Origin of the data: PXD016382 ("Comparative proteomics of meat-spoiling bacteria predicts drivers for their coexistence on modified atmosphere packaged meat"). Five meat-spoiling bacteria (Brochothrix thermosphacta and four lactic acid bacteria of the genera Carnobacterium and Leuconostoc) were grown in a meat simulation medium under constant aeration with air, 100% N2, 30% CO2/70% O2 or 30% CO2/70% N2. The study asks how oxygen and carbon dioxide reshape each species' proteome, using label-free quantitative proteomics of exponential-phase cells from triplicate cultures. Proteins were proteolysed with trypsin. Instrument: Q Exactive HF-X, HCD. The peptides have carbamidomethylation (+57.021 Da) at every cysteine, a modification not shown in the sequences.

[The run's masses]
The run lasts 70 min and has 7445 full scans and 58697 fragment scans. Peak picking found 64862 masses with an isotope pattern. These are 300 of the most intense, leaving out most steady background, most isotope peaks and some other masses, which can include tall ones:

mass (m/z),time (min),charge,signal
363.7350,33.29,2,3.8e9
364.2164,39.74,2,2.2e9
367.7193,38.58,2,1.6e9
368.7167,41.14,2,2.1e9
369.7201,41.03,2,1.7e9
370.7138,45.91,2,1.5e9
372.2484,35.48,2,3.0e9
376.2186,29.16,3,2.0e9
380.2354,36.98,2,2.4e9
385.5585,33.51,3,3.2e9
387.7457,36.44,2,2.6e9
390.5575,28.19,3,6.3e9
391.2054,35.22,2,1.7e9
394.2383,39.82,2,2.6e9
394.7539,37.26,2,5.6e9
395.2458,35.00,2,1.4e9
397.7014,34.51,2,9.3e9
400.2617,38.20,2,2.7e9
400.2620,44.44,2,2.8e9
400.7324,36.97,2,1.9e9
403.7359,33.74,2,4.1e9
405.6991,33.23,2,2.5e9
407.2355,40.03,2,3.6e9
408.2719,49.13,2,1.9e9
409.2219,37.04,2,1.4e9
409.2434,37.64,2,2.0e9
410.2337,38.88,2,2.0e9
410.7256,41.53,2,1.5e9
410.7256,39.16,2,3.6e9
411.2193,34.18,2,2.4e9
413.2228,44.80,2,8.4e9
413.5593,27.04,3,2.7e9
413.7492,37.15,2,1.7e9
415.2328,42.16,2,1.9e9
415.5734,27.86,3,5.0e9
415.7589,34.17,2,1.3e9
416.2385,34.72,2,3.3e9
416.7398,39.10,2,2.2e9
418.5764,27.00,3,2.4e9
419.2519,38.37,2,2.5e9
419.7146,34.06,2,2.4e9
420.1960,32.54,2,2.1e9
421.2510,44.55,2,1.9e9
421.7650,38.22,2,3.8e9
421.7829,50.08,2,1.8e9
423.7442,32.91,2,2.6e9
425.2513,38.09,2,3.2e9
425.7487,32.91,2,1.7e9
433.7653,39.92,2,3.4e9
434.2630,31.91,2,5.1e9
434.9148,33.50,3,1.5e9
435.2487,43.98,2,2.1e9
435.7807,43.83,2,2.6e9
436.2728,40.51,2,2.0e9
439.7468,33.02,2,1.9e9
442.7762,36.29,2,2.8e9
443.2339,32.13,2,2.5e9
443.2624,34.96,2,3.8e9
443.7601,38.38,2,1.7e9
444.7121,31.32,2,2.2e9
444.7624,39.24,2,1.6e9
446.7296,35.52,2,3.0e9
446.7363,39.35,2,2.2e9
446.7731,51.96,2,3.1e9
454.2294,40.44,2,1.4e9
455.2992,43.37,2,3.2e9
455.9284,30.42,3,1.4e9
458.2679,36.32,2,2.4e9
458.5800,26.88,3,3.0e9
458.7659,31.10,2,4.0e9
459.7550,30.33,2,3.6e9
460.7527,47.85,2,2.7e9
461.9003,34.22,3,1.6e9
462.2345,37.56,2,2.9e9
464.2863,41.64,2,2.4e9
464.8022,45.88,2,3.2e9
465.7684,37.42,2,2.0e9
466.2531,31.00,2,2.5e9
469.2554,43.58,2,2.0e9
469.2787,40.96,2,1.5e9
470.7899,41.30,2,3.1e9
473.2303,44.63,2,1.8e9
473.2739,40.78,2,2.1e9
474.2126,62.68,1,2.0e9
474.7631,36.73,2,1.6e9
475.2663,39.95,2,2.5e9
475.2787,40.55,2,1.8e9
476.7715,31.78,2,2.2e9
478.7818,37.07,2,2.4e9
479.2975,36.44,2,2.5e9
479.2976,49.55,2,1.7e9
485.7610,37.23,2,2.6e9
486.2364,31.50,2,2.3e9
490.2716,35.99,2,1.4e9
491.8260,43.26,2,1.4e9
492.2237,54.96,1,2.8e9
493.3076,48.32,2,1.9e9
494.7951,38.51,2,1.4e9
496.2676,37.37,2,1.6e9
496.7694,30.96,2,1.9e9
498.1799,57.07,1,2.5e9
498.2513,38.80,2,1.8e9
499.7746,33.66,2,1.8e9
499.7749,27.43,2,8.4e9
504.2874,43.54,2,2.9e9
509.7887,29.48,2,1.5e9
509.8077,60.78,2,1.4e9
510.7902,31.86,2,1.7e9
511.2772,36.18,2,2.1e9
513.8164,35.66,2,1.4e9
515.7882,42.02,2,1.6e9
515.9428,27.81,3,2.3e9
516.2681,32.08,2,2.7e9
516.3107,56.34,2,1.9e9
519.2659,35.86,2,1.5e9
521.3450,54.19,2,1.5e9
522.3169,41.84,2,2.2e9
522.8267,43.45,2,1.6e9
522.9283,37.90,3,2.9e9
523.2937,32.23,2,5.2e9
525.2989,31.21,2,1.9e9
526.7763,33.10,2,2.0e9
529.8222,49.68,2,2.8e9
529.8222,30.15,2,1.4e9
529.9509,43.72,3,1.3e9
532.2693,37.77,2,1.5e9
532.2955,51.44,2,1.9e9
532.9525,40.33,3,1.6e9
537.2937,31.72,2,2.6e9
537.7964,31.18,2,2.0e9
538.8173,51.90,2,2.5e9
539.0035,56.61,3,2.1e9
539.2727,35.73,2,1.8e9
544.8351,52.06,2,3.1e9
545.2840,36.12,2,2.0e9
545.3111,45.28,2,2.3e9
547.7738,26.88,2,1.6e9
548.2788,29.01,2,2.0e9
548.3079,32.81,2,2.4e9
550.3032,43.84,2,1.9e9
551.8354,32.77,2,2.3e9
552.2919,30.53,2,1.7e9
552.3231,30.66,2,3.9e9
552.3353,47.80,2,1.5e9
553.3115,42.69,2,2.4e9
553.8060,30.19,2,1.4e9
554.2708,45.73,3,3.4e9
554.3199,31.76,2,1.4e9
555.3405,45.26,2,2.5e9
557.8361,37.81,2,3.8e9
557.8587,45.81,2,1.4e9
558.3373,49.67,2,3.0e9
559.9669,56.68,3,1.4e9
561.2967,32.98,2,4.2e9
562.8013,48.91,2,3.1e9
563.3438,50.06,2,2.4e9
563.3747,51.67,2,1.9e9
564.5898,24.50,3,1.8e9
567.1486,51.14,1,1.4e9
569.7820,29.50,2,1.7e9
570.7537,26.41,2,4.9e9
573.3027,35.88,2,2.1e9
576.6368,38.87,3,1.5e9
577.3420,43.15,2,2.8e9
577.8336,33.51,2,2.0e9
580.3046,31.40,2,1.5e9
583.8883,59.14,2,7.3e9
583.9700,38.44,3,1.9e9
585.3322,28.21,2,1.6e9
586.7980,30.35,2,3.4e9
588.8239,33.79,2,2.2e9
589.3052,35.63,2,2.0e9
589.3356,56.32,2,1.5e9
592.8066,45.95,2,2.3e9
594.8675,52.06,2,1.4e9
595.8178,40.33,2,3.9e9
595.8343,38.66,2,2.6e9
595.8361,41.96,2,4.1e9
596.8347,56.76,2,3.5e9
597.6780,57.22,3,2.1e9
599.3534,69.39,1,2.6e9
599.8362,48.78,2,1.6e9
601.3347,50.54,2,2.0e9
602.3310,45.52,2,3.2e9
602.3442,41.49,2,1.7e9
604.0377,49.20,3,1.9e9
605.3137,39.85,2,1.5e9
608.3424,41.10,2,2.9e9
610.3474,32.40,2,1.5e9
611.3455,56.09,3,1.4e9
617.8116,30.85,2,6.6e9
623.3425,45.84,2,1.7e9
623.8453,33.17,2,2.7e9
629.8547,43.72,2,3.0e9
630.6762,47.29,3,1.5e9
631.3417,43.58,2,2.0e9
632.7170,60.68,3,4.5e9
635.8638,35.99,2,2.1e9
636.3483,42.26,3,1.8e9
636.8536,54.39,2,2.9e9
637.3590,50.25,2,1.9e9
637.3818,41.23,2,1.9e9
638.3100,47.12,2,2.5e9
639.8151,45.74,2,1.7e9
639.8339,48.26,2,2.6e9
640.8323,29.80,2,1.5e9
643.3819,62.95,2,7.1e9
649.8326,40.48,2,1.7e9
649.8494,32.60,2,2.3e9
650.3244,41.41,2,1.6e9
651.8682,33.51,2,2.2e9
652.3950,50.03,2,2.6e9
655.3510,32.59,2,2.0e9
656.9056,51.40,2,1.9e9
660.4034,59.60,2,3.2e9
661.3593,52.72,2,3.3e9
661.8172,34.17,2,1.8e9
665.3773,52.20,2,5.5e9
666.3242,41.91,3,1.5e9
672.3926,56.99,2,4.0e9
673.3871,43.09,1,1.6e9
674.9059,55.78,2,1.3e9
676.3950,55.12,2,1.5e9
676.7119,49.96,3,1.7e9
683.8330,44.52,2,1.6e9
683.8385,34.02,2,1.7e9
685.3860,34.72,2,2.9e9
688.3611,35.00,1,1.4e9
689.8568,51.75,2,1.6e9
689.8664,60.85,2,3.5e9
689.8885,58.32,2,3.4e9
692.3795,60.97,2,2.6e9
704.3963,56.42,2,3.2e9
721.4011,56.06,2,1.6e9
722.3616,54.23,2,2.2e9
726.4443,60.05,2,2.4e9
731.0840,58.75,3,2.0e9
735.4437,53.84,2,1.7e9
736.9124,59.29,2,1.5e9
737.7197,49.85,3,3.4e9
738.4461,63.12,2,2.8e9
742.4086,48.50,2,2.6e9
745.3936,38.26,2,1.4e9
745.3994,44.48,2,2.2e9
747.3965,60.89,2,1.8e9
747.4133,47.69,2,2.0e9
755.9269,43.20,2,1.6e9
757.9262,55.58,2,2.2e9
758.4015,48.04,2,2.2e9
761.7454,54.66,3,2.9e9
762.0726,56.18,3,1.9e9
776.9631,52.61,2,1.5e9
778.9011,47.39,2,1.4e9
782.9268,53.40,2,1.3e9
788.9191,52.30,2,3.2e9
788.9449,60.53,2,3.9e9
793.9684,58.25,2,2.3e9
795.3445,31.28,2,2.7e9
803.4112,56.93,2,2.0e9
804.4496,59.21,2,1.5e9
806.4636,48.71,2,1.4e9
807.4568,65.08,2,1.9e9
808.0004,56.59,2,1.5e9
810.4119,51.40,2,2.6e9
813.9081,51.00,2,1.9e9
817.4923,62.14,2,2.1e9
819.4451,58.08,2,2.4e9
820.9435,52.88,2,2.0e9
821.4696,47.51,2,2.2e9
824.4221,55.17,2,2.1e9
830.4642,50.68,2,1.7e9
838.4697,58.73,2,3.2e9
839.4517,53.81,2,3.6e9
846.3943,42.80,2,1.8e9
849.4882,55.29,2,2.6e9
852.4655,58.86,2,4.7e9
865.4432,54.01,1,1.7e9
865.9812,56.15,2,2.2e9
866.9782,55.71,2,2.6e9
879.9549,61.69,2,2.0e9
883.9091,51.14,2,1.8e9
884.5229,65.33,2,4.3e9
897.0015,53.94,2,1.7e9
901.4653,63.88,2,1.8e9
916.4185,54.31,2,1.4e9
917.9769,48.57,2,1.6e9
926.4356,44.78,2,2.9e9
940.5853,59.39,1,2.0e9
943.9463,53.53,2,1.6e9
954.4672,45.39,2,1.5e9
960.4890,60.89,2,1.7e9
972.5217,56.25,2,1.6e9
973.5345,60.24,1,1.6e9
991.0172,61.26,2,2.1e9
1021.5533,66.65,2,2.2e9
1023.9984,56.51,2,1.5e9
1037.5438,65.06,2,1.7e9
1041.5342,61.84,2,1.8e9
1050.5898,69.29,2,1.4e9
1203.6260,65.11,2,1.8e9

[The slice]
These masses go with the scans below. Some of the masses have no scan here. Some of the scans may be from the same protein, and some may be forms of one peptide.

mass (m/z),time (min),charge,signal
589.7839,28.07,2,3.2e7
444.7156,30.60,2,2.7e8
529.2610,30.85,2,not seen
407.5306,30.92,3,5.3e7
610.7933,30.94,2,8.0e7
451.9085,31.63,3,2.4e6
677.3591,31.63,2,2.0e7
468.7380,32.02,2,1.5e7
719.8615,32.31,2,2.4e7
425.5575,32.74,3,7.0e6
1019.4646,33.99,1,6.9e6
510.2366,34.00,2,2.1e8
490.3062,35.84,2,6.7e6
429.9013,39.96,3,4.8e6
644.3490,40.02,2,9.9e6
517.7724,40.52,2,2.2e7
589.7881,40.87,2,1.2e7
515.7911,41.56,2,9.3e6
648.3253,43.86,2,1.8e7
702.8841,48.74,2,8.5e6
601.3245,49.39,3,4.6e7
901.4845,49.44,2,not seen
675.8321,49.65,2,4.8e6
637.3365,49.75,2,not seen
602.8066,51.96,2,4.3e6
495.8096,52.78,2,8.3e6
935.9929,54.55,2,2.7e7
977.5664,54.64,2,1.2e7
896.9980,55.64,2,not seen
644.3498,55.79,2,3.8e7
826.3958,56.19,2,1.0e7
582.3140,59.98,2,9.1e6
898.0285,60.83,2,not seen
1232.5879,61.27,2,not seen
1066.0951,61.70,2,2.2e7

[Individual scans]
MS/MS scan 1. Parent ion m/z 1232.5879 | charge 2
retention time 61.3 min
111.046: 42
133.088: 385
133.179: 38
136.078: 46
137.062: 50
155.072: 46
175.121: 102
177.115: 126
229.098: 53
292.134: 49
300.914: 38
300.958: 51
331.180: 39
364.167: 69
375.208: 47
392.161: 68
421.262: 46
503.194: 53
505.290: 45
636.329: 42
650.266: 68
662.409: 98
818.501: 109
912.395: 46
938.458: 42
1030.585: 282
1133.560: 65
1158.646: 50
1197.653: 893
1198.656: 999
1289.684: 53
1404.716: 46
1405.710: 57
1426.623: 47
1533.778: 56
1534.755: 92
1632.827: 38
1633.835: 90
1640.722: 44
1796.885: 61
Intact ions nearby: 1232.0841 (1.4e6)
Call: GGNYQ[+0.9840]FYVEDMQPDGVGALFVR via the M+1 peak - fair, 80%; alternatively GGNYQFYVEDMQPDGVGALFVR via the M+2 peak - speculative, 10%
Fragment assignments, assuming the first: 136.08: immonium Y | 175.12: y_1 | 229.10: b_3 | 364.17: a_4 | 392.16: b_4 | 421.26: y_3 | 503.19: b_5-H2O | 650.27: b_6-H2O | 662.41: y_6 | 818.50: y_8 | 912.40: b_8-H2O | 1030.59: y_10 | 1158.65: y_11 | 1289.68: y_12 | 1404.72: y_13 | 1405.71: y_13 isotope | 1632.83: y_15 | 1633.84: y_15 isotope

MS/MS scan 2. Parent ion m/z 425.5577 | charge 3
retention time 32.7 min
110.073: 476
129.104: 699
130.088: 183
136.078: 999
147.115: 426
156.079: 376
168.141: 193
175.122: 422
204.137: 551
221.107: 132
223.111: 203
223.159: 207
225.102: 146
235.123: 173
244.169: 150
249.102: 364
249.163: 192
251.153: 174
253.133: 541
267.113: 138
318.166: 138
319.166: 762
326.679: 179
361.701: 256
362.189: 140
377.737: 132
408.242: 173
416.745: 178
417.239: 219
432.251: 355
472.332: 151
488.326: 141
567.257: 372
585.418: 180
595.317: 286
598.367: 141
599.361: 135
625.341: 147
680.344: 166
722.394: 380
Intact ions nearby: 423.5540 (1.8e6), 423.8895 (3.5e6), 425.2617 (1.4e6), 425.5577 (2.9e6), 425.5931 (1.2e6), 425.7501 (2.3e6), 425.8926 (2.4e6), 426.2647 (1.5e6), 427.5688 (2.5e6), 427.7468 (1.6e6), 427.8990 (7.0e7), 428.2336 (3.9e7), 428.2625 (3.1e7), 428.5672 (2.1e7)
Call: VSHNELYIN[+0.9840]GK - firm, 99%
Fragment assignments: 110.07: immonium H | 129.10: y_1-H2O | 130.09: y_1-NH3 | 136.08: immonium Y | 147.12: y_1 | 204.14: y_2 | 225.10: internal SH | 319.17: y_3 | 432.25: y_4 | 567.26: b_5 | 595.32: y_5 | 680.34: b_6

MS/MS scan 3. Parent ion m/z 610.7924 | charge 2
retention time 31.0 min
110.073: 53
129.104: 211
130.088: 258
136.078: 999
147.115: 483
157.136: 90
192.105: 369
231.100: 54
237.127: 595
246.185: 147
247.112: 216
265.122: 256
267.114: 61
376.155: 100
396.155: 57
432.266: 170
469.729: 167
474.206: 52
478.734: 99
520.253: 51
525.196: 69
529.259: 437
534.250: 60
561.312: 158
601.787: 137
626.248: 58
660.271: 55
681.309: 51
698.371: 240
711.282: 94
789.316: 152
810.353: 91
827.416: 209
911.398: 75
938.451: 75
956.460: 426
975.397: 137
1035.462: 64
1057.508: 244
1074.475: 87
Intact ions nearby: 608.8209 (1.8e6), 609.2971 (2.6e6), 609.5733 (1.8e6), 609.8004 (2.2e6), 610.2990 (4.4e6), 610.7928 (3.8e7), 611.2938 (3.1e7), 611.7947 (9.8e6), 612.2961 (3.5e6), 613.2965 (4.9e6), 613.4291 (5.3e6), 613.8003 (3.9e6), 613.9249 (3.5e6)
Call: YTEEHEWVK - firm, 99%
Fragment assignments: 110.07: immonium H | 129.10: y_1-H2O | 130.09: y_1-NH3 | 136.08: immonium Y | 147.12: y_1 | 231.10: internal TE | 237.13: a_2 | 246.19: y_2 | 247.11: b_2-H2O | 265.12: b_2 | 267.11: internal EH | 376.16: b_3-H2O | 396.16: internal EEH | 432.27: y_3 | 469.73: y_7-H2O++ | 478.73: y_7++ | 520.25: y_8-H2O++ | 529.26: y_8++ | 561.31: y_4 | 601.79: precursor-H2O++ | 660.27: b_5 | 698.37: y_5 | 789.32: b_6 | 827.42: y_6 | 938.45: y_7-H2O | 956.46: y_7 | 975.40: b_7 | 1057.51: y_8 | 1074.48: b_8

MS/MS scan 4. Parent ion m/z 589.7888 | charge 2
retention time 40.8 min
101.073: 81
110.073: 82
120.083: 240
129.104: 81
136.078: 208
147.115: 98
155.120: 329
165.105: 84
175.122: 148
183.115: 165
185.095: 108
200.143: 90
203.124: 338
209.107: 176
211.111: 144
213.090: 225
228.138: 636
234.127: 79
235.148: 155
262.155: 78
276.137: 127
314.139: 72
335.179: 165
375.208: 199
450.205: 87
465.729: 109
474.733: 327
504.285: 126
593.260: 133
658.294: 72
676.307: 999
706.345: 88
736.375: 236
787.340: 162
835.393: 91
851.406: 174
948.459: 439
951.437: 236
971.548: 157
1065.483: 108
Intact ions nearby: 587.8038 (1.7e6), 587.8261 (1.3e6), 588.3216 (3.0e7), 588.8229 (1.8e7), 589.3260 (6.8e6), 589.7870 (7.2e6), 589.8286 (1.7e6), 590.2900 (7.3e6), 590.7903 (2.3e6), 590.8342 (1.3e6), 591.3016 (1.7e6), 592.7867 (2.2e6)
Call: INFQPEDGMK - firm, 99%
Fragment assignments: 101.07: immonium Q | 120.08: immonium F | 129.10: y_1-H2O | 147.12: y_1 | 200.14: a_2 | 211.11: b_2-NH3 | 228.14: b_2 | 276.14: internal FQ | 335.18: y_3 | 375.21: b_3 | 450.21: y_4 | 658.29: y_6-H2O | 676.31: y_6 | 787.34: y_7-NH3 | 951.44: y_8 | 1065.48: y_9

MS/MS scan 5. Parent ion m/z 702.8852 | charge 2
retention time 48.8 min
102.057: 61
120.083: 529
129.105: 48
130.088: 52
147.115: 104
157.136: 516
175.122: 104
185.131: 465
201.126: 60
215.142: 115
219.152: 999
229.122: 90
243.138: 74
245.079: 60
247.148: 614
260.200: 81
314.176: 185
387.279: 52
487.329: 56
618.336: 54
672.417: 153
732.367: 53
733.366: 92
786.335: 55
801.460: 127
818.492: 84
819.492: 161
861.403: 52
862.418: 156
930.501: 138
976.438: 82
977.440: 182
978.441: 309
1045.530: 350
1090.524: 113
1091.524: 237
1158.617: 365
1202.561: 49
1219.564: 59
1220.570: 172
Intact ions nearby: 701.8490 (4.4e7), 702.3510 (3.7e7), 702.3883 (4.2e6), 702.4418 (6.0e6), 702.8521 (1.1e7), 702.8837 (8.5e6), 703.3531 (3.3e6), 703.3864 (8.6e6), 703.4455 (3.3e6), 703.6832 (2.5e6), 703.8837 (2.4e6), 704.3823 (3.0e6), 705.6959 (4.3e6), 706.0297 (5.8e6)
Call: FVIDEEGQNIIK - firm, 99%
Fragment assignments: 102.06: immonium E | 120.08: immonium F | 129.11: y_1-H2O | 130.09: y_1-NH3 | 147.12: y_1 | 201.13: internal ID-CO | 219.15: a_2 | 229.12: internal ID | 245.08: internal DE | 247.15: b_2 | 260.20: y_2 | 487.33: y_4 | 672.42: y_6 | 801.46: y_7 | 930.50: y_8 | 1045.53: y_9 | 1158.62: y_10
Further peaks fit a co-eluting peptide: ALELDEDDDVLR [z=2] - 175.12: y_1 | 185.13: b_2 | 314.18: b_3 | 387.28: y_3 | 732.37: y_6 | 861.40: y_7 | 976.44: y_8

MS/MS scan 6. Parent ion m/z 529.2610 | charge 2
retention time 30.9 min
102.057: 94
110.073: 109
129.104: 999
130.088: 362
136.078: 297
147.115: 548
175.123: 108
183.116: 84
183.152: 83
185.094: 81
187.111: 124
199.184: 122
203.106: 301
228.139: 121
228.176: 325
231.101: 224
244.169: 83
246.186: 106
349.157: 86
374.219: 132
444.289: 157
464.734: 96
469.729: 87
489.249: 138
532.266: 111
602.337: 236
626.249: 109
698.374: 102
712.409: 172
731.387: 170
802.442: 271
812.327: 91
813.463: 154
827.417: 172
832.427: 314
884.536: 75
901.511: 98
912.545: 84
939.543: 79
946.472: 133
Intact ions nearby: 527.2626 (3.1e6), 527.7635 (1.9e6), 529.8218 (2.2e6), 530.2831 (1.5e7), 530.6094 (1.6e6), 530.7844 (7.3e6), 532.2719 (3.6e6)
Relative to scan 3, the neutral mass is about 163.06 Da lighter. The peaks in common include that scan's y_1, y_2, y_5 and y_6. Shifted by that mass: scan 3's b_6 to 626.25 (b_5 here), b_7 to 812.33 (b_6 here).
Call: TEEHEWVK - firm, 99%
Fragment assignments: 102.06: immonium E | 110.07: immonium H | 129.10: y_1-H2O | 130.09: y_1-NH3 | 147.12: y_1 | 203.11: a_2 | 228.18: y_2-H2O | 231.10: b_2 | 246.19: y_2 | 469.73: y_7-H2O++ | 626.25: b_5 | 698.37: y_5 | 812.33: b_6 | 827.42: y_6

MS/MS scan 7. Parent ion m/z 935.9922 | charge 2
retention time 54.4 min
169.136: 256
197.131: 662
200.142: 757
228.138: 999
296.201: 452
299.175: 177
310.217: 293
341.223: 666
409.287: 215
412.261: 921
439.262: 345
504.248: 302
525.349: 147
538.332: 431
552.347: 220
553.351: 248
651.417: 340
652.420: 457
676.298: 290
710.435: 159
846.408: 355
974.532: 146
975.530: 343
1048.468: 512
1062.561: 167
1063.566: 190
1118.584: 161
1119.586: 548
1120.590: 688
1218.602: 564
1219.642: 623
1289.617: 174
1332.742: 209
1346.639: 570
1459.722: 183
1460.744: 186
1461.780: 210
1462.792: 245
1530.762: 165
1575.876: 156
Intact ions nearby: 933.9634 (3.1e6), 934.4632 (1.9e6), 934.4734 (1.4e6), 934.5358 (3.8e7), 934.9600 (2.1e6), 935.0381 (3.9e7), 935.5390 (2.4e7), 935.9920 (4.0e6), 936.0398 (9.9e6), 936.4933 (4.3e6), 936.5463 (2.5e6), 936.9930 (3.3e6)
Call: NIIALGAGISDGLGN[+0.9840]GDNAK - good, 85%
Fragment assignments: 200.14: a_2 | 228.14: b_2 | 299.18: internal LGAG | 341.22: b_3 | 412.26: b_4 | 504.25: y_5 | 525.35: b_5 | 676.30: y_7 | 710.44: b_8 | 846.41: y_9 | 1048.47: y_11 | 1289.62: y_14 | 1346.64: y_15 | 1459.72: y_16 | 1530.76: y_17

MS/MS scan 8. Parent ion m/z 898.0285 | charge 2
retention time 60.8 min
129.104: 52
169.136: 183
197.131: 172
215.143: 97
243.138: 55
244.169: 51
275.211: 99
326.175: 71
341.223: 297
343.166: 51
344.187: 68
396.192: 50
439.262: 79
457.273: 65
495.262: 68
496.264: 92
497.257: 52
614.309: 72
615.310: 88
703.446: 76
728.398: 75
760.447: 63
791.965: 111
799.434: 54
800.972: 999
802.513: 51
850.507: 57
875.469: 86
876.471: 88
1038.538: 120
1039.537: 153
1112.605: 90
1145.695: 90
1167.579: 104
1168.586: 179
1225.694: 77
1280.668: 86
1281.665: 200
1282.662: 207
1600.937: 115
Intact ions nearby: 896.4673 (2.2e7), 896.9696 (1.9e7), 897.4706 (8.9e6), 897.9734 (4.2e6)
Call: EITLLLNNLSETLPPK - good, 90%
Fragment assignments: 129.10: y_1-H2O | 215.14: a_2 | 243.14: b_2 | 244.17: y_2 | 326.18: b_3-H2O | 341.22: y_3 | 344.19: b_3 | 439.26: b_4-H2O | 457.27: b_4 | 1112.61: y_10 | 1225.69: y_11

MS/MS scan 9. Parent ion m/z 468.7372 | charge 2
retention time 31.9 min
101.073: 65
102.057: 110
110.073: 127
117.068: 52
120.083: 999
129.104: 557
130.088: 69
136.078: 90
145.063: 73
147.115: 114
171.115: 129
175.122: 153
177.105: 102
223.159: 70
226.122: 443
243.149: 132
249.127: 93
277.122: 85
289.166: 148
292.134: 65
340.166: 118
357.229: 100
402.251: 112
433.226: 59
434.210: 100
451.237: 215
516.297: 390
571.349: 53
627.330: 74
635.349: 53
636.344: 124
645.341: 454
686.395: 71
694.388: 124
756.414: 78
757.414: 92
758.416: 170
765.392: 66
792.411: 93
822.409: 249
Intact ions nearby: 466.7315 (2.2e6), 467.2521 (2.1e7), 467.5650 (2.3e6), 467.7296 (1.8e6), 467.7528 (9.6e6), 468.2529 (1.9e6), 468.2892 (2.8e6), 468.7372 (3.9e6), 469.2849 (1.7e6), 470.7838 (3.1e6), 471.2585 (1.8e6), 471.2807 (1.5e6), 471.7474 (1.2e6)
Call: SGFENINR - firm, 99%
Fragment assignments: 102.06: immonium E | 117.07: a_2 | 120.08: immonium F | 145.06: b_2 | 175.12: y_1 | 249.13: internal FE-CO | 277.12: internal FE | 289.17: y_2 | 292.13: b_3 | 402.25: y_3 | 516.30: y_4 | 627.33: y_5-H2O | 645.34: y_5 | 792.41: y_6

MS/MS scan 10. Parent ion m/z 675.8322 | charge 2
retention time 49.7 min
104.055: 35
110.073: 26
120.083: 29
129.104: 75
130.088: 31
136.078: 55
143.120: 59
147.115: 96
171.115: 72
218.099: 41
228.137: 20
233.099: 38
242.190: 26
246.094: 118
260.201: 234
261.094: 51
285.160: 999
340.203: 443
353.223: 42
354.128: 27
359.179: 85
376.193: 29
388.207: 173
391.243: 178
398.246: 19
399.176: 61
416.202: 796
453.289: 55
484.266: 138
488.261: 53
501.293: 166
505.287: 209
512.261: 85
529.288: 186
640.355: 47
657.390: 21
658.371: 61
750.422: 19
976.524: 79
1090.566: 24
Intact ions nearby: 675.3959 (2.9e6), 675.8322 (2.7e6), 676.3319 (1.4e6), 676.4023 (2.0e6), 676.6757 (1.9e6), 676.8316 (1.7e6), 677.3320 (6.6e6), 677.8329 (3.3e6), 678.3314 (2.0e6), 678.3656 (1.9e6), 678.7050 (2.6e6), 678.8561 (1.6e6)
Call: MENPEDTLFVR - good, 90%
Fragment assignments: 104.06: immonium M | 120.08: immonium F | 233.10: a_2 | 261.09: b_2 | 750.42: y_6 | 976.52: y_8 | 1090.57: y_9

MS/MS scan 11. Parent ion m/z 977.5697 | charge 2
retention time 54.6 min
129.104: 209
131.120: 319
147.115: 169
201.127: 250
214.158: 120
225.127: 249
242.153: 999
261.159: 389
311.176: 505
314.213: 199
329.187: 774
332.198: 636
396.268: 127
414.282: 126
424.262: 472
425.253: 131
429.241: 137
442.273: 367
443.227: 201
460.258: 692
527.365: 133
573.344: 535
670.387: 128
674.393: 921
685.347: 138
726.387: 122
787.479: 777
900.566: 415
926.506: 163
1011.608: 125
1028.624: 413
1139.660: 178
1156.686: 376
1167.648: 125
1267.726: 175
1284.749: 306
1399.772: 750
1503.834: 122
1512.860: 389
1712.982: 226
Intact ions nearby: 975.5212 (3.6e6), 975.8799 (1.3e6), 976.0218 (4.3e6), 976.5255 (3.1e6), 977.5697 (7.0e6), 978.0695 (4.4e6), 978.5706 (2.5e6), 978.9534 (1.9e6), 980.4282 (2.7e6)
Call: LQSLLDQQQILTLQANK - firm, 99%
Fragment assignments: 129.10: y_1-H2O | 147.12: y_1 | 201.13: internal SL | 214.16: a_2 | 225.13: b_2-NH3 | 242.15: b_2 | 261.16: y_2 | 311.18: b_3-H2O | 314.21: internal SLL | 329.19: b_3 | 332.20: y_3 | 424.26: b_4-H2O | 429.24: internal SLLD | 442.27: b_4 | 443.23: y_4-NH3 | 460.26: y_4 | 573.34: y_5 | 670.39: b_6 | 674.39: y_6 | 787.48: y_7 | 900.57: y_8 | 926.51: b_8 | 1028.62: y_9 | 1139.66: y_10-NH3 | 1156.69: y_10 | 1167.65: b_10 | 1267.73: y_11-NH3 | 1284.75: y_11 | 1399.77: y_12 | 1512.86: y_13 | 1712.98: y_15

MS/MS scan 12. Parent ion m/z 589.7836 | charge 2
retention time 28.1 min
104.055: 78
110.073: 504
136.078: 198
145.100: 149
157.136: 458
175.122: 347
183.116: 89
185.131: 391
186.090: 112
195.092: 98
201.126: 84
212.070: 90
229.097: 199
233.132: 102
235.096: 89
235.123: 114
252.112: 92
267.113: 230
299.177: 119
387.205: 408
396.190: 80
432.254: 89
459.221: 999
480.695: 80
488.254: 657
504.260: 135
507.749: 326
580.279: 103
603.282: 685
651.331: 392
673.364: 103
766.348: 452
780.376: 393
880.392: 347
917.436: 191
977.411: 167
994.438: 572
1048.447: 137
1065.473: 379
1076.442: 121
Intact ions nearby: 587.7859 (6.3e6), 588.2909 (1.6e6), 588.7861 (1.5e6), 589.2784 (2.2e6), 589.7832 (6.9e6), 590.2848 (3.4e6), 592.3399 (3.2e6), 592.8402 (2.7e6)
Call: IANNYDTPDR - firm, 99%
Fragment assignments: 136.08: immonium Y | 157.14: a_2 | 175.12: y_1 | 185.13: b_2 | 186.09: internal AN | 229.10: internal NN | 299.18: b_3 | 387.21: y_3 | 396.19: b_4-NH3 | 488.25: y_4 | 603.28: y_5 | 766.35: y_6 | 880.39: y_7 | 977.41: y_8-NH3 | 994.44: y_8 | 1048.45: y_9-NH3 | 1065.47: y_9
Further peaks fit a co-eluting peptide: YPHEFSGGQR [z=2] - 504.26: y_5 | 651.33: y_6 | 780.38: y_7 | 917.44: y_8

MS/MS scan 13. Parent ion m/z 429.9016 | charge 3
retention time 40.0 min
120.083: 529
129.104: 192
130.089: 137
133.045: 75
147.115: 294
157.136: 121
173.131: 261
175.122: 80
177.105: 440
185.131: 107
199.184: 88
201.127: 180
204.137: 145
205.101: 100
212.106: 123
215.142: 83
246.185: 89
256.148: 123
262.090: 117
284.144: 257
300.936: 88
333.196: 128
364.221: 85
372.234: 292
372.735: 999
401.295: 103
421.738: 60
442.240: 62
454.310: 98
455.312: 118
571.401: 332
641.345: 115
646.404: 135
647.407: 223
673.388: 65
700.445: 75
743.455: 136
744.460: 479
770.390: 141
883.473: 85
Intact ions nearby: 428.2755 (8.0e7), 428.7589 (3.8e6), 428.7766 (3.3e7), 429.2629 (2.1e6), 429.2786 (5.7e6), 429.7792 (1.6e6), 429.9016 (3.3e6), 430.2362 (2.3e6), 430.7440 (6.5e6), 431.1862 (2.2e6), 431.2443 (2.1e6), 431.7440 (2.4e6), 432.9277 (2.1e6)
Call: GFSLIETQQHK - firm, 99%
Fragment assignments: 120.08: immonium F | 129.10: y_1-H2O | 130.09: y_1-NH3 | 147.12: y_1 | 177.11: a_2 | 205.10: b_2 | 442.24: y_7++ | 641.35: y_5 | 770.39: y_6 | 883.47: y_7

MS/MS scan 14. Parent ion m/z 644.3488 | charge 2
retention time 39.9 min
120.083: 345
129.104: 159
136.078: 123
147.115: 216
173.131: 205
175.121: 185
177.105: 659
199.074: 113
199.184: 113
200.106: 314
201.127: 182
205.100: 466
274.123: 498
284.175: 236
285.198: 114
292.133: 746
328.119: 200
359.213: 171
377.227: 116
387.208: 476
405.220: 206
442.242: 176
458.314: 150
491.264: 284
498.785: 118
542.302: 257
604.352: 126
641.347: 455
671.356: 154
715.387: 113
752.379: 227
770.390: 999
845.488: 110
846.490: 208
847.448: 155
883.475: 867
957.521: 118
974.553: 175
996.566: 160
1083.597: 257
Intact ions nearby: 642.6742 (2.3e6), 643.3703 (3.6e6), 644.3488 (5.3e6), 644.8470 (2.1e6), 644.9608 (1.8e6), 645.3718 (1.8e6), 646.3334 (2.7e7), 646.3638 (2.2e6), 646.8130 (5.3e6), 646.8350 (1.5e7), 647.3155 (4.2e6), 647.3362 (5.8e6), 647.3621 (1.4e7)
Same neutral mass as scan 13, in a different charge state and at about the same time. The peaks in common include that scan's b_2, y_1, y_5, y_6, y_7 and y_7++.
Call: GFSLIETQQHK - firm, 99%
Fragment assignments: 120.08: immonium F | 129.10: y_1-H2O | 147.12: y_1 | 173.13: internal SL-CO | 177.11: a_2 | 201.13: internal SL | 205.10: b_2 | 274.12: b_3-H2O | 284.18: y_2 | 292.13: b_3 | 387.21: b_4-H2O | 405.22: b_4 | 442.24: y_7++ | 498.79: y_8++ | 542.30: y_9++ | 641.35: y_5 | 752.38: y_6-H2O | 770.39: y_6 | 883.48: y_7 | 996.57: y_8 | 1083.60: y_9

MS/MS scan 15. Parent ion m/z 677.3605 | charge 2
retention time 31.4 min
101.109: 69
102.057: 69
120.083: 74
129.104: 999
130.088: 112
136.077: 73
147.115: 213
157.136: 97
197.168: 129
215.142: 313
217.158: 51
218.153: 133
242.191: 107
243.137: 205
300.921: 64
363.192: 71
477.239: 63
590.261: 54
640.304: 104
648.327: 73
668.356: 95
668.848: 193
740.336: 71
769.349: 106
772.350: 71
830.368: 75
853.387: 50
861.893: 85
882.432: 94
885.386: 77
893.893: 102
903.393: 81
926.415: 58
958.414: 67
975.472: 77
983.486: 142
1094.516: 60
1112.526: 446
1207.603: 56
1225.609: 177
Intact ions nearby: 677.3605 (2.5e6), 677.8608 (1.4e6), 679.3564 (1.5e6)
Call: KIETLEYNSEK - firm, 99%
Fragment assignments: 101.11: a_1 | 102.06: immonium E | 129.10: y_1-H2O | 130.09: y_1-NH3 | 136.08: immonium Y | 147.12: y_1 | 215.14: internal TL | 242.19: b_2 | 243.14: internal IE | 363.19: y_3 | 477.24: y_4 | 640.30: y_5 | 668.36: precursor-H2O++ | 668.85: precursor-NH3++ | 769.35: y_6 | 882.43: y_7 | 983.49: y_8 | 1094.52: y_9-H2O | 1112.53: y_9 | 1207.60: b_10 | 1225.61: y_10

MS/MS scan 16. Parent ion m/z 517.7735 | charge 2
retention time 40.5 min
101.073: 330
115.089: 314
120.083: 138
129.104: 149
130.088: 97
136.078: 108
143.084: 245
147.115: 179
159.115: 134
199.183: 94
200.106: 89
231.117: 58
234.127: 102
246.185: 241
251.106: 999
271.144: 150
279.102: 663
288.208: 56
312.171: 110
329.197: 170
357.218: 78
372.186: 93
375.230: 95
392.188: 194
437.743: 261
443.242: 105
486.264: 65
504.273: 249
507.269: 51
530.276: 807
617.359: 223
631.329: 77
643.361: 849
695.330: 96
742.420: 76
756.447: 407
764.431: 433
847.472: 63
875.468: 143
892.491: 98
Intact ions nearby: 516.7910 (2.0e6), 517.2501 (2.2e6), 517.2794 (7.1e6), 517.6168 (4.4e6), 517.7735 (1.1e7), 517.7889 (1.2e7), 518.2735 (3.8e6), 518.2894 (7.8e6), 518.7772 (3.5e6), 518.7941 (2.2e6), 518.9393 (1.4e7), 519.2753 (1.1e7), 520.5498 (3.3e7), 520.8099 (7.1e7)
Call: DYLLSNPGR - firm, 99%
Fragment assignments: 136.08: immonium Y | 251.11: a_2 | 279.10: b_2 | 312.17: y_3-NH3 | 329.20: y_3 | 392.19: b_3 | 443.24: y_4 | 530.28: y_5 | 643.36: y_6 | 756.45: y_7
Further peaks fit a co-eluting peptide: AAQFIEEVK [z=2] - 143.08: b_2 | 147.12: y_1 | 246.19: y_2 | 271.14: b_3 | 375.23: y_3 | 504.27: y_4 | 617.36: y_5 | 764.43: y_6 | 892.49: y_7

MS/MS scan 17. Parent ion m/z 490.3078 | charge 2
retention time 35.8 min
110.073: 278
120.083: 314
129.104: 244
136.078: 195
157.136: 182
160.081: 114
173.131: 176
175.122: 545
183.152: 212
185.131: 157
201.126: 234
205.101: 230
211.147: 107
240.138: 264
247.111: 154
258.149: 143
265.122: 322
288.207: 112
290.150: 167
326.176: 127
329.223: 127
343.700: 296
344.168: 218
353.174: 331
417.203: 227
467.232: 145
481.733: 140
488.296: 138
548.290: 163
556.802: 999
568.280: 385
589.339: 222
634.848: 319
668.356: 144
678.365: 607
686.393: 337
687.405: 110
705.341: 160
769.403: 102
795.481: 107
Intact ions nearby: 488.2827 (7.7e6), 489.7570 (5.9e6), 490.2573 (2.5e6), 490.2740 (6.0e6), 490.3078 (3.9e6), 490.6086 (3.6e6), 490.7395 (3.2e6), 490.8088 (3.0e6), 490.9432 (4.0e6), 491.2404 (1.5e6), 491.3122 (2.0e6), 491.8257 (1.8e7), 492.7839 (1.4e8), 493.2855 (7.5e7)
Call: LALAHVVEK - tentative, 60%
Fragment assignments: 110.07: immonium H | 157.14: a_2 | 185.13: b_2 | 258.15: y_2-H2O | 488.30: b_5-H2O | 795.48: y_7

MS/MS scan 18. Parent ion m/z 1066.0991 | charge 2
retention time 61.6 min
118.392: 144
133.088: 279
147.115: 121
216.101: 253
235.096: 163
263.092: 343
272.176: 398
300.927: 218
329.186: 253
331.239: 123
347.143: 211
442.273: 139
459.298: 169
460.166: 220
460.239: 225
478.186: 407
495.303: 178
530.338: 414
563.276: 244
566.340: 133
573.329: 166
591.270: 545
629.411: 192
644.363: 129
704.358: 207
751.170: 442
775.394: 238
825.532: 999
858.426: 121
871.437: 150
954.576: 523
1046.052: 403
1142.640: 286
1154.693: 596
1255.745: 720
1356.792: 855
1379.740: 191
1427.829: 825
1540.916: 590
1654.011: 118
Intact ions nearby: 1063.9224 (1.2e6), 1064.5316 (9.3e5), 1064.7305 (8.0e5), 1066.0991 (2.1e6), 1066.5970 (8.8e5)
Call: MMSQILATTSLEPVVAQAIK - firm, 99%
Fragment assignments: 147.12: y_1 | 216.10: internal SQ | 235.10: a_2 | 263.09: b_2 | 329.19: internal SQI | 331.24: y_3 | 347.14: internal MSQ | 442.27: y_4-NH3 | 459.30: y_4 | 478.19: b_4 | 495.30: internal PVVAQ | 530.34: y_5 | 563.28: a_5 | 566.34: internal PVVAQA | 591.27: b_5 | 629.41: y_6 | 704.36: b_6 | 775.39: b_7 | 825.53: y_8 | 858.43: b_8-H2O | 954.58: y_9 | 1154.69: y_11 | 1255.75: y_12 | 1356.79: y_13 | 1427.83: y_14 | 1540.92: y_15 | 1654.01: y_16

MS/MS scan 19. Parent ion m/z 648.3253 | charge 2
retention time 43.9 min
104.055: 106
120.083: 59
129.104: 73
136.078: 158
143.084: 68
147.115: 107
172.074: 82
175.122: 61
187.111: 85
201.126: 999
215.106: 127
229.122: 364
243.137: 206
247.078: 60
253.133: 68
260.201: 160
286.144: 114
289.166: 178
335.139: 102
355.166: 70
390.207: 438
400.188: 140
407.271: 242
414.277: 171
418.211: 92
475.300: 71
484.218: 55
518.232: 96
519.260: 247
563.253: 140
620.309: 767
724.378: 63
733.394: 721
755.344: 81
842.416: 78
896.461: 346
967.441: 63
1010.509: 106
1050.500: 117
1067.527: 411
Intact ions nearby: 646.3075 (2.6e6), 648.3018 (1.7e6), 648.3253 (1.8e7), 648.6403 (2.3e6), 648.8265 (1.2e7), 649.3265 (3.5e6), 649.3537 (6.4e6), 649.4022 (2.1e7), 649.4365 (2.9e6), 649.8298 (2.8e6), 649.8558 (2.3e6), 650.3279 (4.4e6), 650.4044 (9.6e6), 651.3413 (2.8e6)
Call: DLGNYLTTENR - firm, 99%
Fragment assignments: 136.08: immonium Y | 172.07: internal GN | 175.12: y_1 | 201.13: a_2 | 229.12: b_2 | 286.14: b_3 | 289.17: y_2 | 335.14: internal GNY | 400.19: b_4 | 418.21: y_3 | 519.26: y_4 | 563.25: b_5 | 620.31: y_5 | 733.39: y_6 | 896.46: y_7 | 1010.51: y_8 | 1050.50: y_9-NH3 | 1067.53: y_9

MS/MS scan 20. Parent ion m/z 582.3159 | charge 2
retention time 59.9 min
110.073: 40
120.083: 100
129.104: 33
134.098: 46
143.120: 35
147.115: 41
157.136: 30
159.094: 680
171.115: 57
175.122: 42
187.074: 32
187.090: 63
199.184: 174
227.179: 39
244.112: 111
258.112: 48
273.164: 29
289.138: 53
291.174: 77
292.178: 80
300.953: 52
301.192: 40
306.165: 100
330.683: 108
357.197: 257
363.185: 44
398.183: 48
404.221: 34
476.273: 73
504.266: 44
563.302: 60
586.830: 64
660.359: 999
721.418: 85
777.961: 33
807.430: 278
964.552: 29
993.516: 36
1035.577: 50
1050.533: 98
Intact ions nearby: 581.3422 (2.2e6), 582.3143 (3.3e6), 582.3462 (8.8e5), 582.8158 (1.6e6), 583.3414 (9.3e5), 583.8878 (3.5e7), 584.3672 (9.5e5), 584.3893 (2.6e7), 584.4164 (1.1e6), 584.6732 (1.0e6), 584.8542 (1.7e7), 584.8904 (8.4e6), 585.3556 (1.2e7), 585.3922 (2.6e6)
Call: LGWFPSLGMR - firm, 99%
Fragment assignments: 120.08: immonium F | 143.12: a_2 | 159.09: immonium W | 171.12: b_2 | 175.12: y_1 | 244.11: internal GW | 289.14: y_2-NH3 | 306.17: y_2 | 330.68: y_6++ | 357.20: b_3 | 363.19: y_3 | 404.22: y_7++ | 476.27: y_4 | 504.27: b_4 | 563.30: y_5 | 660.36: y_6 | 807.43: y_7 | 993.52: y_8 | 1050.53: y_9

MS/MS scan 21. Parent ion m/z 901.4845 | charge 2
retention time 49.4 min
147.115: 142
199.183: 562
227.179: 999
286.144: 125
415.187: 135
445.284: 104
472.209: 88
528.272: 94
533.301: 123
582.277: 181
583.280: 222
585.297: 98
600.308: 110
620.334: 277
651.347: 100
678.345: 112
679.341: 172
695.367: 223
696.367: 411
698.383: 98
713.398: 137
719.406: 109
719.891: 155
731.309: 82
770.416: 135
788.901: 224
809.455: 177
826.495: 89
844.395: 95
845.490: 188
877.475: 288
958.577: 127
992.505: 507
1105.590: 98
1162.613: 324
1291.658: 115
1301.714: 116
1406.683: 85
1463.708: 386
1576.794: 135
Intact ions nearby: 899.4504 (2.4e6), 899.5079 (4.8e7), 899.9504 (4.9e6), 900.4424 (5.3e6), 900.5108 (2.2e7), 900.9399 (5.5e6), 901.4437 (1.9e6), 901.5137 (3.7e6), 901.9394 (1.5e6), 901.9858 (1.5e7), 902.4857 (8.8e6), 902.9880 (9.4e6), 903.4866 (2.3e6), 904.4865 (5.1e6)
Call: VYTHDDIIGTEIGGALK - good, 90%
Fragment assignments: 147.12: y_1 | 445.28: y_5 | 679.34: b_12++ | 719.89: y_14++ | 731.31: b_6 | 770.42: y_15++ | 844.40: b_7 | 845.49: y_9 | 958.58: y_10 | 1301.71: y_13

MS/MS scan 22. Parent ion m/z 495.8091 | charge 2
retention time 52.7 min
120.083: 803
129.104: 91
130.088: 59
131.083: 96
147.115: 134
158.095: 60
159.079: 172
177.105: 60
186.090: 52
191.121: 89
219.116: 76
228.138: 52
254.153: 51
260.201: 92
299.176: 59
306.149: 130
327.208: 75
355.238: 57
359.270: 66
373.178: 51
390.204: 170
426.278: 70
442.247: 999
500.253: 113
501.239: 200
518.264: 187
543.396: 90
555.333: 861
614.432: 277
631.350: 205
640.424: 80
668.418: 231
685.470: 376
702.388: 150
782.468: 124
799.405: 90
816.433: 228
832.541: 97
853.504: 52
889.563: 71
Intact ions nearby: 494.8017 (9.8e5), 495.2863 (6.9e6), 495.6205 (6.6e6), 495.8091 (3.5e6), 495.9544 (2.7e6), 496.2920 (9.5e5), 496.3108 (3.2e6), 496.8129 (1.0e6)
Call: TGFAAALVLK - firm, 99%
Fragment assignments: 120.08: immonium F | 129.10: y_1-H2O | 130.09: y_1-NH3 | 131.08: a_2 | 147.12: y_1 | 159.08: b_2 | 260.20: y_2 | 306.15: b_3 | 327.21: internal AAAL | 355.24: internal AALV | 359.27: y_3 | 543.40: y_5 | 614.43: y_6 | 685.47: y_7 | 832.54: y_8 | 889.56: y_9
Further peaks fit a co-eluting peptide: RGLDILNALQNEK [z=3] - 390.20: y_3 | 442.25: b_4 | 518.26: y_4 | 555.33: b_5 | 631.35: y_5 | 668.42: b_6 | 702.39: y_6 | 782.47: b_7 | 816.43: y_7 | 853.50: b_8

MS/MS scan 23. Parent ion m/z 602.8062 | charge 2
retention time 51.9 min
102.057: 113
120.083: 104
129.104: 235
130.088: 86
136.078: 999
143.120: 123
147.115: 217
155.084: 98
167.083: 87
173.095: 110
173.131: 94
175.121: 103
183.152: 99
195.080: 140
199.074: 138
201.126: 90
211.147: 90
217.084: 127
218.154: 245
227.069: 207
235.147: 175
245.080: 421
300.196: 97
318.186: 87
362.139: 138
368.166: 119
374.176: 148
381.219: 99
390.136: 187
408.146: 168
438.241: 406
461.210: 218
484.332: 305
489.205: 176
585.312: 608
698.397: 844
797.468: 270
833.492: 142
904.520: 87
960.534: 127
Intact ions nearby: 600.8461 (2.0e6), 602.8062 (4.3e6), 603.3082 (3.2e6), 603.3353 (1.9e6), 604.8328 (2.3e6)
Call: EDYVLFGYAK - firm, 99%
Fragment assignments: 102.06: a_1 | 120.08: immonium F | 129.10: y_1-H2O | 130.09: y_1-NH3 | 136.08: immonium Y | 147.12: y_1 | 201.13: y_2-NH3 | 217.08: a_2 | 218.15: y_2 | 227.07: b_2-H2O | 245.08: b_2 | 318.19: internal LFG | 368.17: internal FGY | 381.22: y_3 | 390.14: b_3-H2O | 408.15: b_3 | 438.24: y_4 | 489.21: b_4-H2O | 585.31: y_5 | 698.40: y_6 | 797.47: y_7 | 960.53: y_8

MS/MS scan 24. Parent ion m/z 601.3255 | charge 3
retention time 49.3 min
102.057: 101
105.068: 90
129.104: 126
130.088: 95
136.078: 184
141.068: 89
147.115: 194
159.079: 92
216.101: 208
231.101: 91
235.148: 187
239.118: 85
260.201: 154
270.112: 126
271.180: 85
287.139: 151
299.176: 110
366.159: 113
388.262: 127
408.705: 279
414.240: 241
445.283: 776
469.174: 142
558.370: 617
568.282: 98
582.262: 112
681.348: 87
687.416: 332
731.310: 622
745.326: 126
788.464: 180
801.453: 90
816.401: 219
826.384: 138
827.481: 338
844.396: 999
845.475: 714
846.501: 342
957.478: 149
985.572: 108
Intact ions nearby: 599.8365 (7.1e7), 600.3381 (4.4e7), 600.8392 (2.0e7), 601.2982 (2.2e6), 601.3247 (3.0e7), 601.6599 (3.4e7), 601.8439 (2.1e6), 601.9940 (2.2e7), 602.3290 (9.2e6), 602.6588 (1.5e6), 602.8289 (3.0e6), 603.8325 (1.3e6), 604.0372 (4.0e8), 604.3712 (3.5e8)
Same neutral mass as scan 21, in a different charge state and at about the same time. Recurring here: that scan's b_6, b_7, y_1 and y_5.
Call: VYTHDDIIGTEIGGALK - firm, 99%
Fragment assignments: 102.06: immonium E | 129.10: y_1-H2O | 130.09: y_1-NH3 | 136.08: immonium Y | 141.07: internal GT-H2O | 147.12: y_1 | 159.08: internal GT | 231.10: internal TE | 235.15: a_2 | 239.12: internal TH | 260.20: y_2 | 299.18: internal IGGA | 366.16: b_6++ | 388.26: y_4 | 414.24: y_9-H2O++ | 445.28: y_5 | 469.17: internal THDD | 558.37: y_6 | 687.42: y_7 | 731.31: b_6 | 788.46: y_8 | 816.40: a_7 | 826.38: b_7-H2O | 827.48: y_9-H2O | 844.40: b_7 | 957.48: b_8

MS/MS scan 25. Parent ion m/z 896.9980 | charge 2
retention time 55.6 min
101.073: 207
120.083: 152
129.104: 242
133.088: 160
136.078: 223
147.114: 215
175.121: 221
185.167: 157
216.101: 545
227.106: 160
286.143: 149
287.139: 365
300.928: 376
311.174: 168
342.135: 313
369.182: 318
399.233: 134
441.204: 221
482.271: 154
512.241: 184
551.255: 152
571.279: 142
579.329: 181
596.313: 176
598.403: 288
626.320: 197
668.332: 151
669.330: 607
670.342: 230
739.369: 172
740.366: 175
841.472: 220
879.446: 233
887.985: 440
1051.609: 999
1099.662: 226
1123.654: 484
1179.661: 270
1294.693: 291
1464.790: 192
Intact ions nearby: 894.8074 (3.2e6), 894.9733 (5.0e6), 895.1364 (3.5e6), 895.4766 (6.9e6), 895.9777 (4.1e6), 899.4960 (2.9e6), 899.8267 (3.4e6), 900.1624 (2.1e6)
Call: QSLGLDQPIYVQYIR - firm, 99%
Fragment assignments: 101.07: a_1 | 136.08: immonium Y | 175.12: y_1 | 216.10: b_2 | 286.14: internal GLD | 311.17: b_3-H2O | 369.18: b_4-NH3 | 482.27: b_5-NH3 | 579.33: y_4 | 596.31: b_6-H2O | 841.47: y_6 | 887.99: precursor-H2O++ | 1051.61: y_8 | 1179.66: y_9 | 1294.69: y_10 | 1464.79: y_12

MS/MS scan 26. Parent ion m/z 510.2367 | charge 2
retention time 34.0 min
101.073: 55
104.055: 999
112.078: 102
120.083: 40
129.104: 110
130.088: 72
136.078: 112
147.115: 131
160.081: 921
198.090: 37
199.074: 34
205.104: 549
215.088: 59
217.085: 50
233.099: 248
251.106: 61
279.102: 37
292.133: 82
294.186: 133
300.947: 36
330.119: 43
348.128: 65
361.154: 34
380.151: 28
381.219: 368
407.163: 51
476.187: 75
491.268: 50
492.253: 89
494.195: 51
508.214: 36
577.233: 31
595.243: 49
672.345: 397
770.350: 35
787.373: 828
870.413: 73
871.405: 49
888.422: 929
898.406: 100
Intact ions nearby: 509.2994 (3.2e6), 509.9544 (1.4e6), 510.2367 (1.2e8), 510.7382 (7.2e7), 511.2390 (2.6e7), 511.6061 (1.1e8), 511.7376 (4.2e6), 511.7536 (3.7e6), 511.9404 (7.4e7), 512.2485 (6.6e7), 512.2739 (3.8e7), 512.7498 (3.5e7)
Call: MTDYQSFK - firm, 99%
Fragment assignments: 101.07: immonium Q | 104.06: immonium M | 120.08: immonium F | 129.10: y_1-H2O | 130.09: y_1-NH3 | 136.08: immonium Y | 147.12: y_1 | 199.07: internal TD-H2O | 205.10: a_2 | 215.09: b_2-H2O | 217.09: internal TD | 233.10: b_2 | 251.11: internal DY-CO | 279.10: internal DY | 292.13: internal YQ | 294.19: y_2 | 330.12: b_3-H2O | 348.13: b_3 | 380.15: internal TDY | 381.22: y_3 | 407.16: internal DYQ | 491.27: y_4-H2O | 492.25: y_4-NH3 | 494.20: internal DYQS | 508.21: internal TDYQ | 672.35: y_5 | 770.35: y_6-NH3 | 787.37: y_6 | 870.41: y_7-H2O | 888.42: y_7

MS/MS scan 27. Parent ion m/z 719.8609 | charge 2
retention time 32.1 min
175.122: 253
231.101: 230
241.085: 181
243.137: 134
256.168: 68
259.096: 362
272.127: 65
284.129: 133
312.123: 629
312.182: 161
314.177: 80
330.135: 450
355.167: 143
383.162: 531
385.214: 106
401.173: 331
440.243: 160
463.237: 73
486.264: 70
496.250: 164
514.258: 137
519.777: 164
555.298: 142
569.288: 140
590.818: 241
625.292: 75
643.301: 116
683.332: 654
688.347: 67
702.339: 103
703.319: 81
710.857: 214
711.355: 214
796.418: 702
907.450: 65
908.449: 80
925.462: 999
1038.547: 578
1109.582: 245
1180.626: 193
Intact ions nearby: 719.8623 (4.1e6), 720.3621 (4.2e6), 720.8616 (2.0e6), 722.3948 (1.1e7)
Call: EEAALEINEQHR - firm, 99%
Fragment assignments: 175.12: y_1 | 231.10: a_2 | 241.09: b_2-H2O | 243.14: internal LE | 256.17: internal AAL | 259.10: b_2 | 272.13: internal EAA | 312.12: b_3-H2O | 312.18: y_2 | 314.18: internal ALE | 330.14: b_3 | 383.16: b_4-H2O | 385.21: internal EAAL | 401.17: b_4 | 440.24: y_3 | 463.24: y_7++ | 486.26: a_5 | 496.25: b_5-H2O | 514.26: b_5 | 519.78: y_8++ | 555.30: y_9++ | 569.29: y_4 | 590.82: y_10++ | 625.29: b_6-H2O | 643.30: b_6 | 683.33: y_5 | 710.86: precursor-H2O++ | 711.36: precursor-H2O++ isotope | 796.42: y_6 | 907.45: y_7-H2O | 925.46: y_7 | 1038.55: y_8 | 1109.58: y_9 | 1180.63: y_10

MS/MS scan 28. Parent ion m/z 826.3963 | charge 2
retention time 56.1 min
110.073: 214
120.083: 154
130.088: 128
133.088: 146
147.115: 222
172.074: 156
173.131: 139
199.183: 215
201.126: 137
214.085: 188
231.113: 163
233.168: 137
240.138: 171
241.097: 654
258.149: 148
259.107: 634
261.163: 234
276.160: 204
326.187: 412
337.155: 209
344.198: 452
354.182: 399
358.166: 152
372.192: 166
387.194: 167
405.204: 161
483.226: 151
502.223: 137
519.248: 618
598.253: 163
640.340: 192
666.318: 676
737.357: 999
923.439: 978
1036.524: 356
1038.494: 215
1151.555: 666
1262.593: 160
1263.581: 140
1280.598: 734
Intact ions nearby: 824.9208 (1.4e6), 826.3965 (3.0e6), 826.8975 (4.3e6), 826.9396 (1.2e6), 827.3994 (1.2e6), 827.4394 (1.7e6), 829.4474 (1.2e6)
Call: GGGSIEDLWAFNEEK - firm, 99%
Fragment assignments: 120.08: immonium F | 130.09: y_1-NH3 | 147.12: y_1 | 172.07: b_3 | 173.13: internal SI-CO | 201.13: internal SI | 231.11: a_4 | 241.10: b_4-H2O | 258.15: y_2-H2O | 259.11: b_4 | 276.16: y_2 | 344.20: a_5 | 354.18: b_5-H2O | 358.17: internal IED | 372.19: b_5 | 387.19: y_3-H2O | 405.20: y_3 | 483.23: b_6-H2O | 502.22: y_4-NH3 | 519.25: y_4 | 598.25: b_7-H2O | 666.32: y_5 | 737.36: y_6 | 923.44: y_7 | 1036.52: y_8 | 1151.56: y_9 | 1262.59: y_10-H2O | 1263.58: y_10-NH3 | 1280.60: y_10

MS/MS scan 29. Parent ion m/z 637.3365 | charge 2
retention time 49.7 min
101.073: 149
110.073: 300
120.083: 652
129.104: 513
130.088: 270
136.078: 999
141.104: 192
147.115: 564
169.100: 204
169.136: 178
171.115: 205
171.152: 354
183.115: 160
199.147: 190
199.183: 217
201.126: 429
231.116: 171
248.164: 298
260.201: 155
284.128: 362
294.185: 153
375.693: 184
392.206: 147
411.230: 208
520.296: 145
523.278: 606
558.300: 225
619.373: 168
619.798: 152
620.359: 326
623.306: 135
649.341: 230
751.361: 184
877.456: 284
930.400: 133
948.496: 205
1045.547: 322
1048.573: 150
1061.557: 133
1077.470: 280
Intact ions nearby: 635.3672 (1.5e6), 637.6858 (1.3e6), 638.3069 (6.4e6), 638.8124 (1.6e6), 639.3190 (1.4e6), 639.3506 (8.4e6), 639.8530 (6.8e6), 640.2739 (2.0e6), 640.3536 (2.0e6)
Call: EVPADLEIMTR - firm, 99%
Fragment assignments: 201.13: a_2 | 284.13: internal PAD | 520.30: y_4 | 523.28: y_9++ | 649.34: y_5 | 877.46: y_7 | 948.50: y_8 | 1045.55: y_9

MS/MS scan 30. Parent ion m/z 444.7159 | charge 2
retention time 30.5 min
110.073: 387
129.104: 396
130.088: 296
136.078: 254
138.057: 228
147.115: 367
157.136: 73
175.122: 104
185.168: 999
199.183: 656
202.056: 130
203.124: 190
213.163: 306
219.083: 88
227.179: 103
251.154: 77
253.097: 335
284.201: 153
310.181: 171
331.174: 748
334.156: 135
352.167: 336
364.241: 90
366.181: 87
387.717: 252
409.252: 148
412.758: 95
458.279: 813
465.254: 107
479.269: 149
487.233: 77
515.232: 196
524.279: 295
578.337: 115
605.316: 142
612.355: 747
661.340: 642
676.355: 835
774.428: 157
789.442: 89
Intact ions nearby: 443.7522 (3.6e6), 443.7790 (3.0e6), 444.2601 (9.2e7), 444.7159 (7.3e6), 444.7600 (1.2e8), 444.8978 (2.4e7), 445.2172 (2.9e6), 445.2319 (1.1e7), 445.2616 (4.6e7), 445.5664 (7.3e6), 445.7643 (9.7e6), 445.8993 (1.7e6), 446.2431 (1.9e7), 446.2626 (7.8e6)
Call: TDYQSFK - tentative, 60%
Fragment assignments: 130.09: y_1-NH3 | 136.08: immonium Y | 147.12: y_1

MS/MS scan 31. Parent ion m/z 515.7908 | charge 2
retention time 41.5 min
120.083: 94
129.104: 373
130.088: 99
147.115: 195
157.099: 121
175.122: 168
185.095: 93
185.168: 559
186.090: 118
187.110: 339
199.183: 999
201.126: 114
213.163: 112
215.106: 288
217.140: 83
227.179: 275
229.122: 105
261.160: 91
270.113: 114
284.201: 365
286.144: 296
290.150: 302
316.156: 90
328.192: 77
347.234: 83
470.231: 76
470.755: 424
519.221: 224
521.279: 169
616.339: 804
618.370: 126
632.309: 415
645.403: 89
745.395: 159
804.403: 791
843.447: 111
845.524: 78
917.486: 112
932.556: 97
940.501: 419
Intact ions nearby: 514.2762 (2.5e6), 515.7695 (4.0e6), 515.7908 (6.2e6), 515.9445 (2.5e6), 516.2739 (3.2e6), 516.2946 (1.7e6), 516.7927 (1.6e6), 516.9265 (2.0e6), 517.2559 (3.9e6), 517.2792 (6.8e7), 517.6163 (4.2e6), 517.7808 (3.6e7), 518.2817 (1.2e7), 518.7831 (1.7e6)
Call: IIGMPGDTVK - firm, 99%
Fragment assignments: 129.10: y_1-H2O | 130.09: y_1-NH3 | 147.12: y_1 | 199.18: a_2 | 227.18: b_2 | 270.11: internal PGD | 284.20: b_3 | 316.16: internal DTV | 347.23: y_3 | 470.23: internal PGDTV | 616.34: y_6 | 804.40: y_8 | 917.49: y_9

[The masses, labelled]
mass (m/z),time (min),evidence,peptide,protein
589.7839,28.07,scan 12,IANNYDTPDR,Class I SAM-dependent methyltransferase (A0A1D2KBM4)
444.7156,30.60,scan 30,TDYQSFK (uncertain),"gcvH, if the peptide is right"
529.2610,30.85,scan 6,TEEHEWVK,gcvH
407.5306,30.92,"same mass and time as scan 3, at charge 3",YTEEHEWVK,gcvH
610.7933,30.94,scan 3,YTEEHEWVK,gcvH
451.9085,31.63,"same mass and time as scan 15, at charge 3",KIETLEYNSEK,Regulator of chromosome segregation-like C-terminal domain-containing protein (A0A2X0Q7C4)
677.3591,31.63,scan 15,KIETLEYNSEK,Regulator of chromosome segregation-like C-terminal domain-containing protein (A0A2X0Q7C4)
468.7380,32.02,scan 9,SGFENINR,Class I SAM-dependent methyltransferase (A0A1D2KBM4)
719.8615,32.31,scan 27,EEAALEINEQHR,gpsA
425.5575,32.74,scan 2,VSHNELYIN[+0.9840]GK,lepB
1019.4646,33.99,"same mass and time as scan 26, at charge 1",MTDYQSFK,gcvH
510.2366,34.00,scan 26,MTDYQSFK,gcvH
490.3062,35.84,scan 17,LALAHVVEK (uncertain),"xseA, if the peptide is right"
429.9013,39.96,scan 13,GFSLIETQQHK,xseA
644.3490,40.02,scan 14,GFSLIETQQHK,xseA
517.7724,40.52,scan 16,DYLLSNPGR,Protein-tyrosine-phosphatase (A0A291KH28)
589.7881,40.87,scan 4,INFQPEDGMK,xseA
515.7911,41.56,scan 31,IIGMPGDTVK,lepB
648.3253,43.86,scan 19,DLGNYLTTENR,Protein-tyrosine-phosphatase (A0A291KH28)
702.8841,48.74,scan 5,FVIDEEGQNIIK,Regulator of chromosome segregation-like C-terminal domain-containing protein (A0A2X0Q7C4)
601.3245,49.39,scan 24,VYTHDDIIGTEIGGALK,gpsA
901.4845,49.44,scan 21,VYTHDDIIGTEIGGALK,gpsA
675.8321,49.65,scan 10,MENPEDTLFVR,N-acetyltransferase domain-containing protein (A0A2X0R2E7)
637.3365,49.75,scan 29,EVPADLEIMTR,N-acetyltransferase domain-containing protein (A0A2X0R2E7)
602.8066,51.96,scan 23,EDYVLFGYAK,appB
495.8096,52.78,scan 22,TGFAAALVLK,Protein-tyrosine-phosphatase (A0A291KH28)
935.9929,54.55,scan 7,NIIALGAGISDGLGN[+0.9840]GDNAK,gpsA
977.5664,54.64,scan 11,LQSLLDQQQILTLQANK,Regulator of chromosome segregation-like C-terminal domain-containing protein (A0A2X0Q7C4)
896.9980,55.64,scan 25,QSLGLDQPIYVQYIR,appB
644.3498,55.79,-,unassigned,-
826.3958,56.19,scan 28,GGGSIEDLWAFNEEK,xseA
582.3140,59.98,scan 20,LGWFPSLGMR,appB
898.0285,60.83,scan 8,EITLLLNNLSETLPPK,Class I SAM-dependent methyltransferase (A0A1D2KBM4)
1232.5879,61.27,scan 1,GGNYQ[+0.9840]FYVEDMQPDGVGALFVR via the M+1 peak (uncertain),xseA
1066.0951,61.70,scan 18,MMSQILATTSLEPVVAQAIK,Protein-tyrosine-phosphatase (A0A291KH28)

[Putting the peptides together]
- Scans 1, 4, 13, 14 and 28: 4 peptides of Exodeoxyribonuclease 7 large subunit (xseA, A0A291KHF5). These scans cover residues 73-82, 95-116, 210-224 and 409-419 of its 455 residues. Scan 17 may belong here too.
- Scans 2 and 31: 2 peptides of Signal peptidase I (lepB, A0A1D2LFR5). These scans cover residues 75-95 of its 156 residues.
- Scans 3, 6 and 26: 3 peptides of Glycine cleavage system H protein (gcvH, A0A1D2LX22). These scans cover residues 1-17 of its 126 residues. Scan 30 may belong here too.
- Scans 5, 11 and 15: 3 peptides of Regulator of chromosome segregation-like C-terminal domain-containing protein (BTBSAS_310001, A0A2X0Q7C4). These scans cover residues 40-51 and 103-130 of its 151 residues.
- Scans 7, 21, 24 and 27: 3 peptides of Glycerol-3-phosphate dehydrogenase [NAD(P)+] (gpsA, A0A291C1L3). These scans cover residues 36-47 and 178-214 of its 335 residues.
- Scans 8, 9 and 12: 3 peptides of Class I SAM-dependent methyltransferase (CNY62_07780, A0A1D2KBM4). These scans cover residues 10-19, 122-137 and 172-179 of its 205 residues.
- Scans 10 and 29: 2 peptides of N-acetyltransferase domain-containing protein (BTBSAS_20130, A0A2X0R2E7). These scans cover residues 158-168 and 265-275 of its 293 residues.
- Scans 16, 18, 19 and 22: 4 peptides of Protein-tyrosine-phosphatase (CNY62_08335, A0A291KH28). These scans cover residues 24-34, 164-173, 185-193 and 200-219 of its 267 residues.
- Scans 20, 23 and 25: 3 peptides of ABC transporter permease (appB, A0A1D2LCJ2). These scans cover residues 53-67, 159-168 and 211-220 of its 316 residues.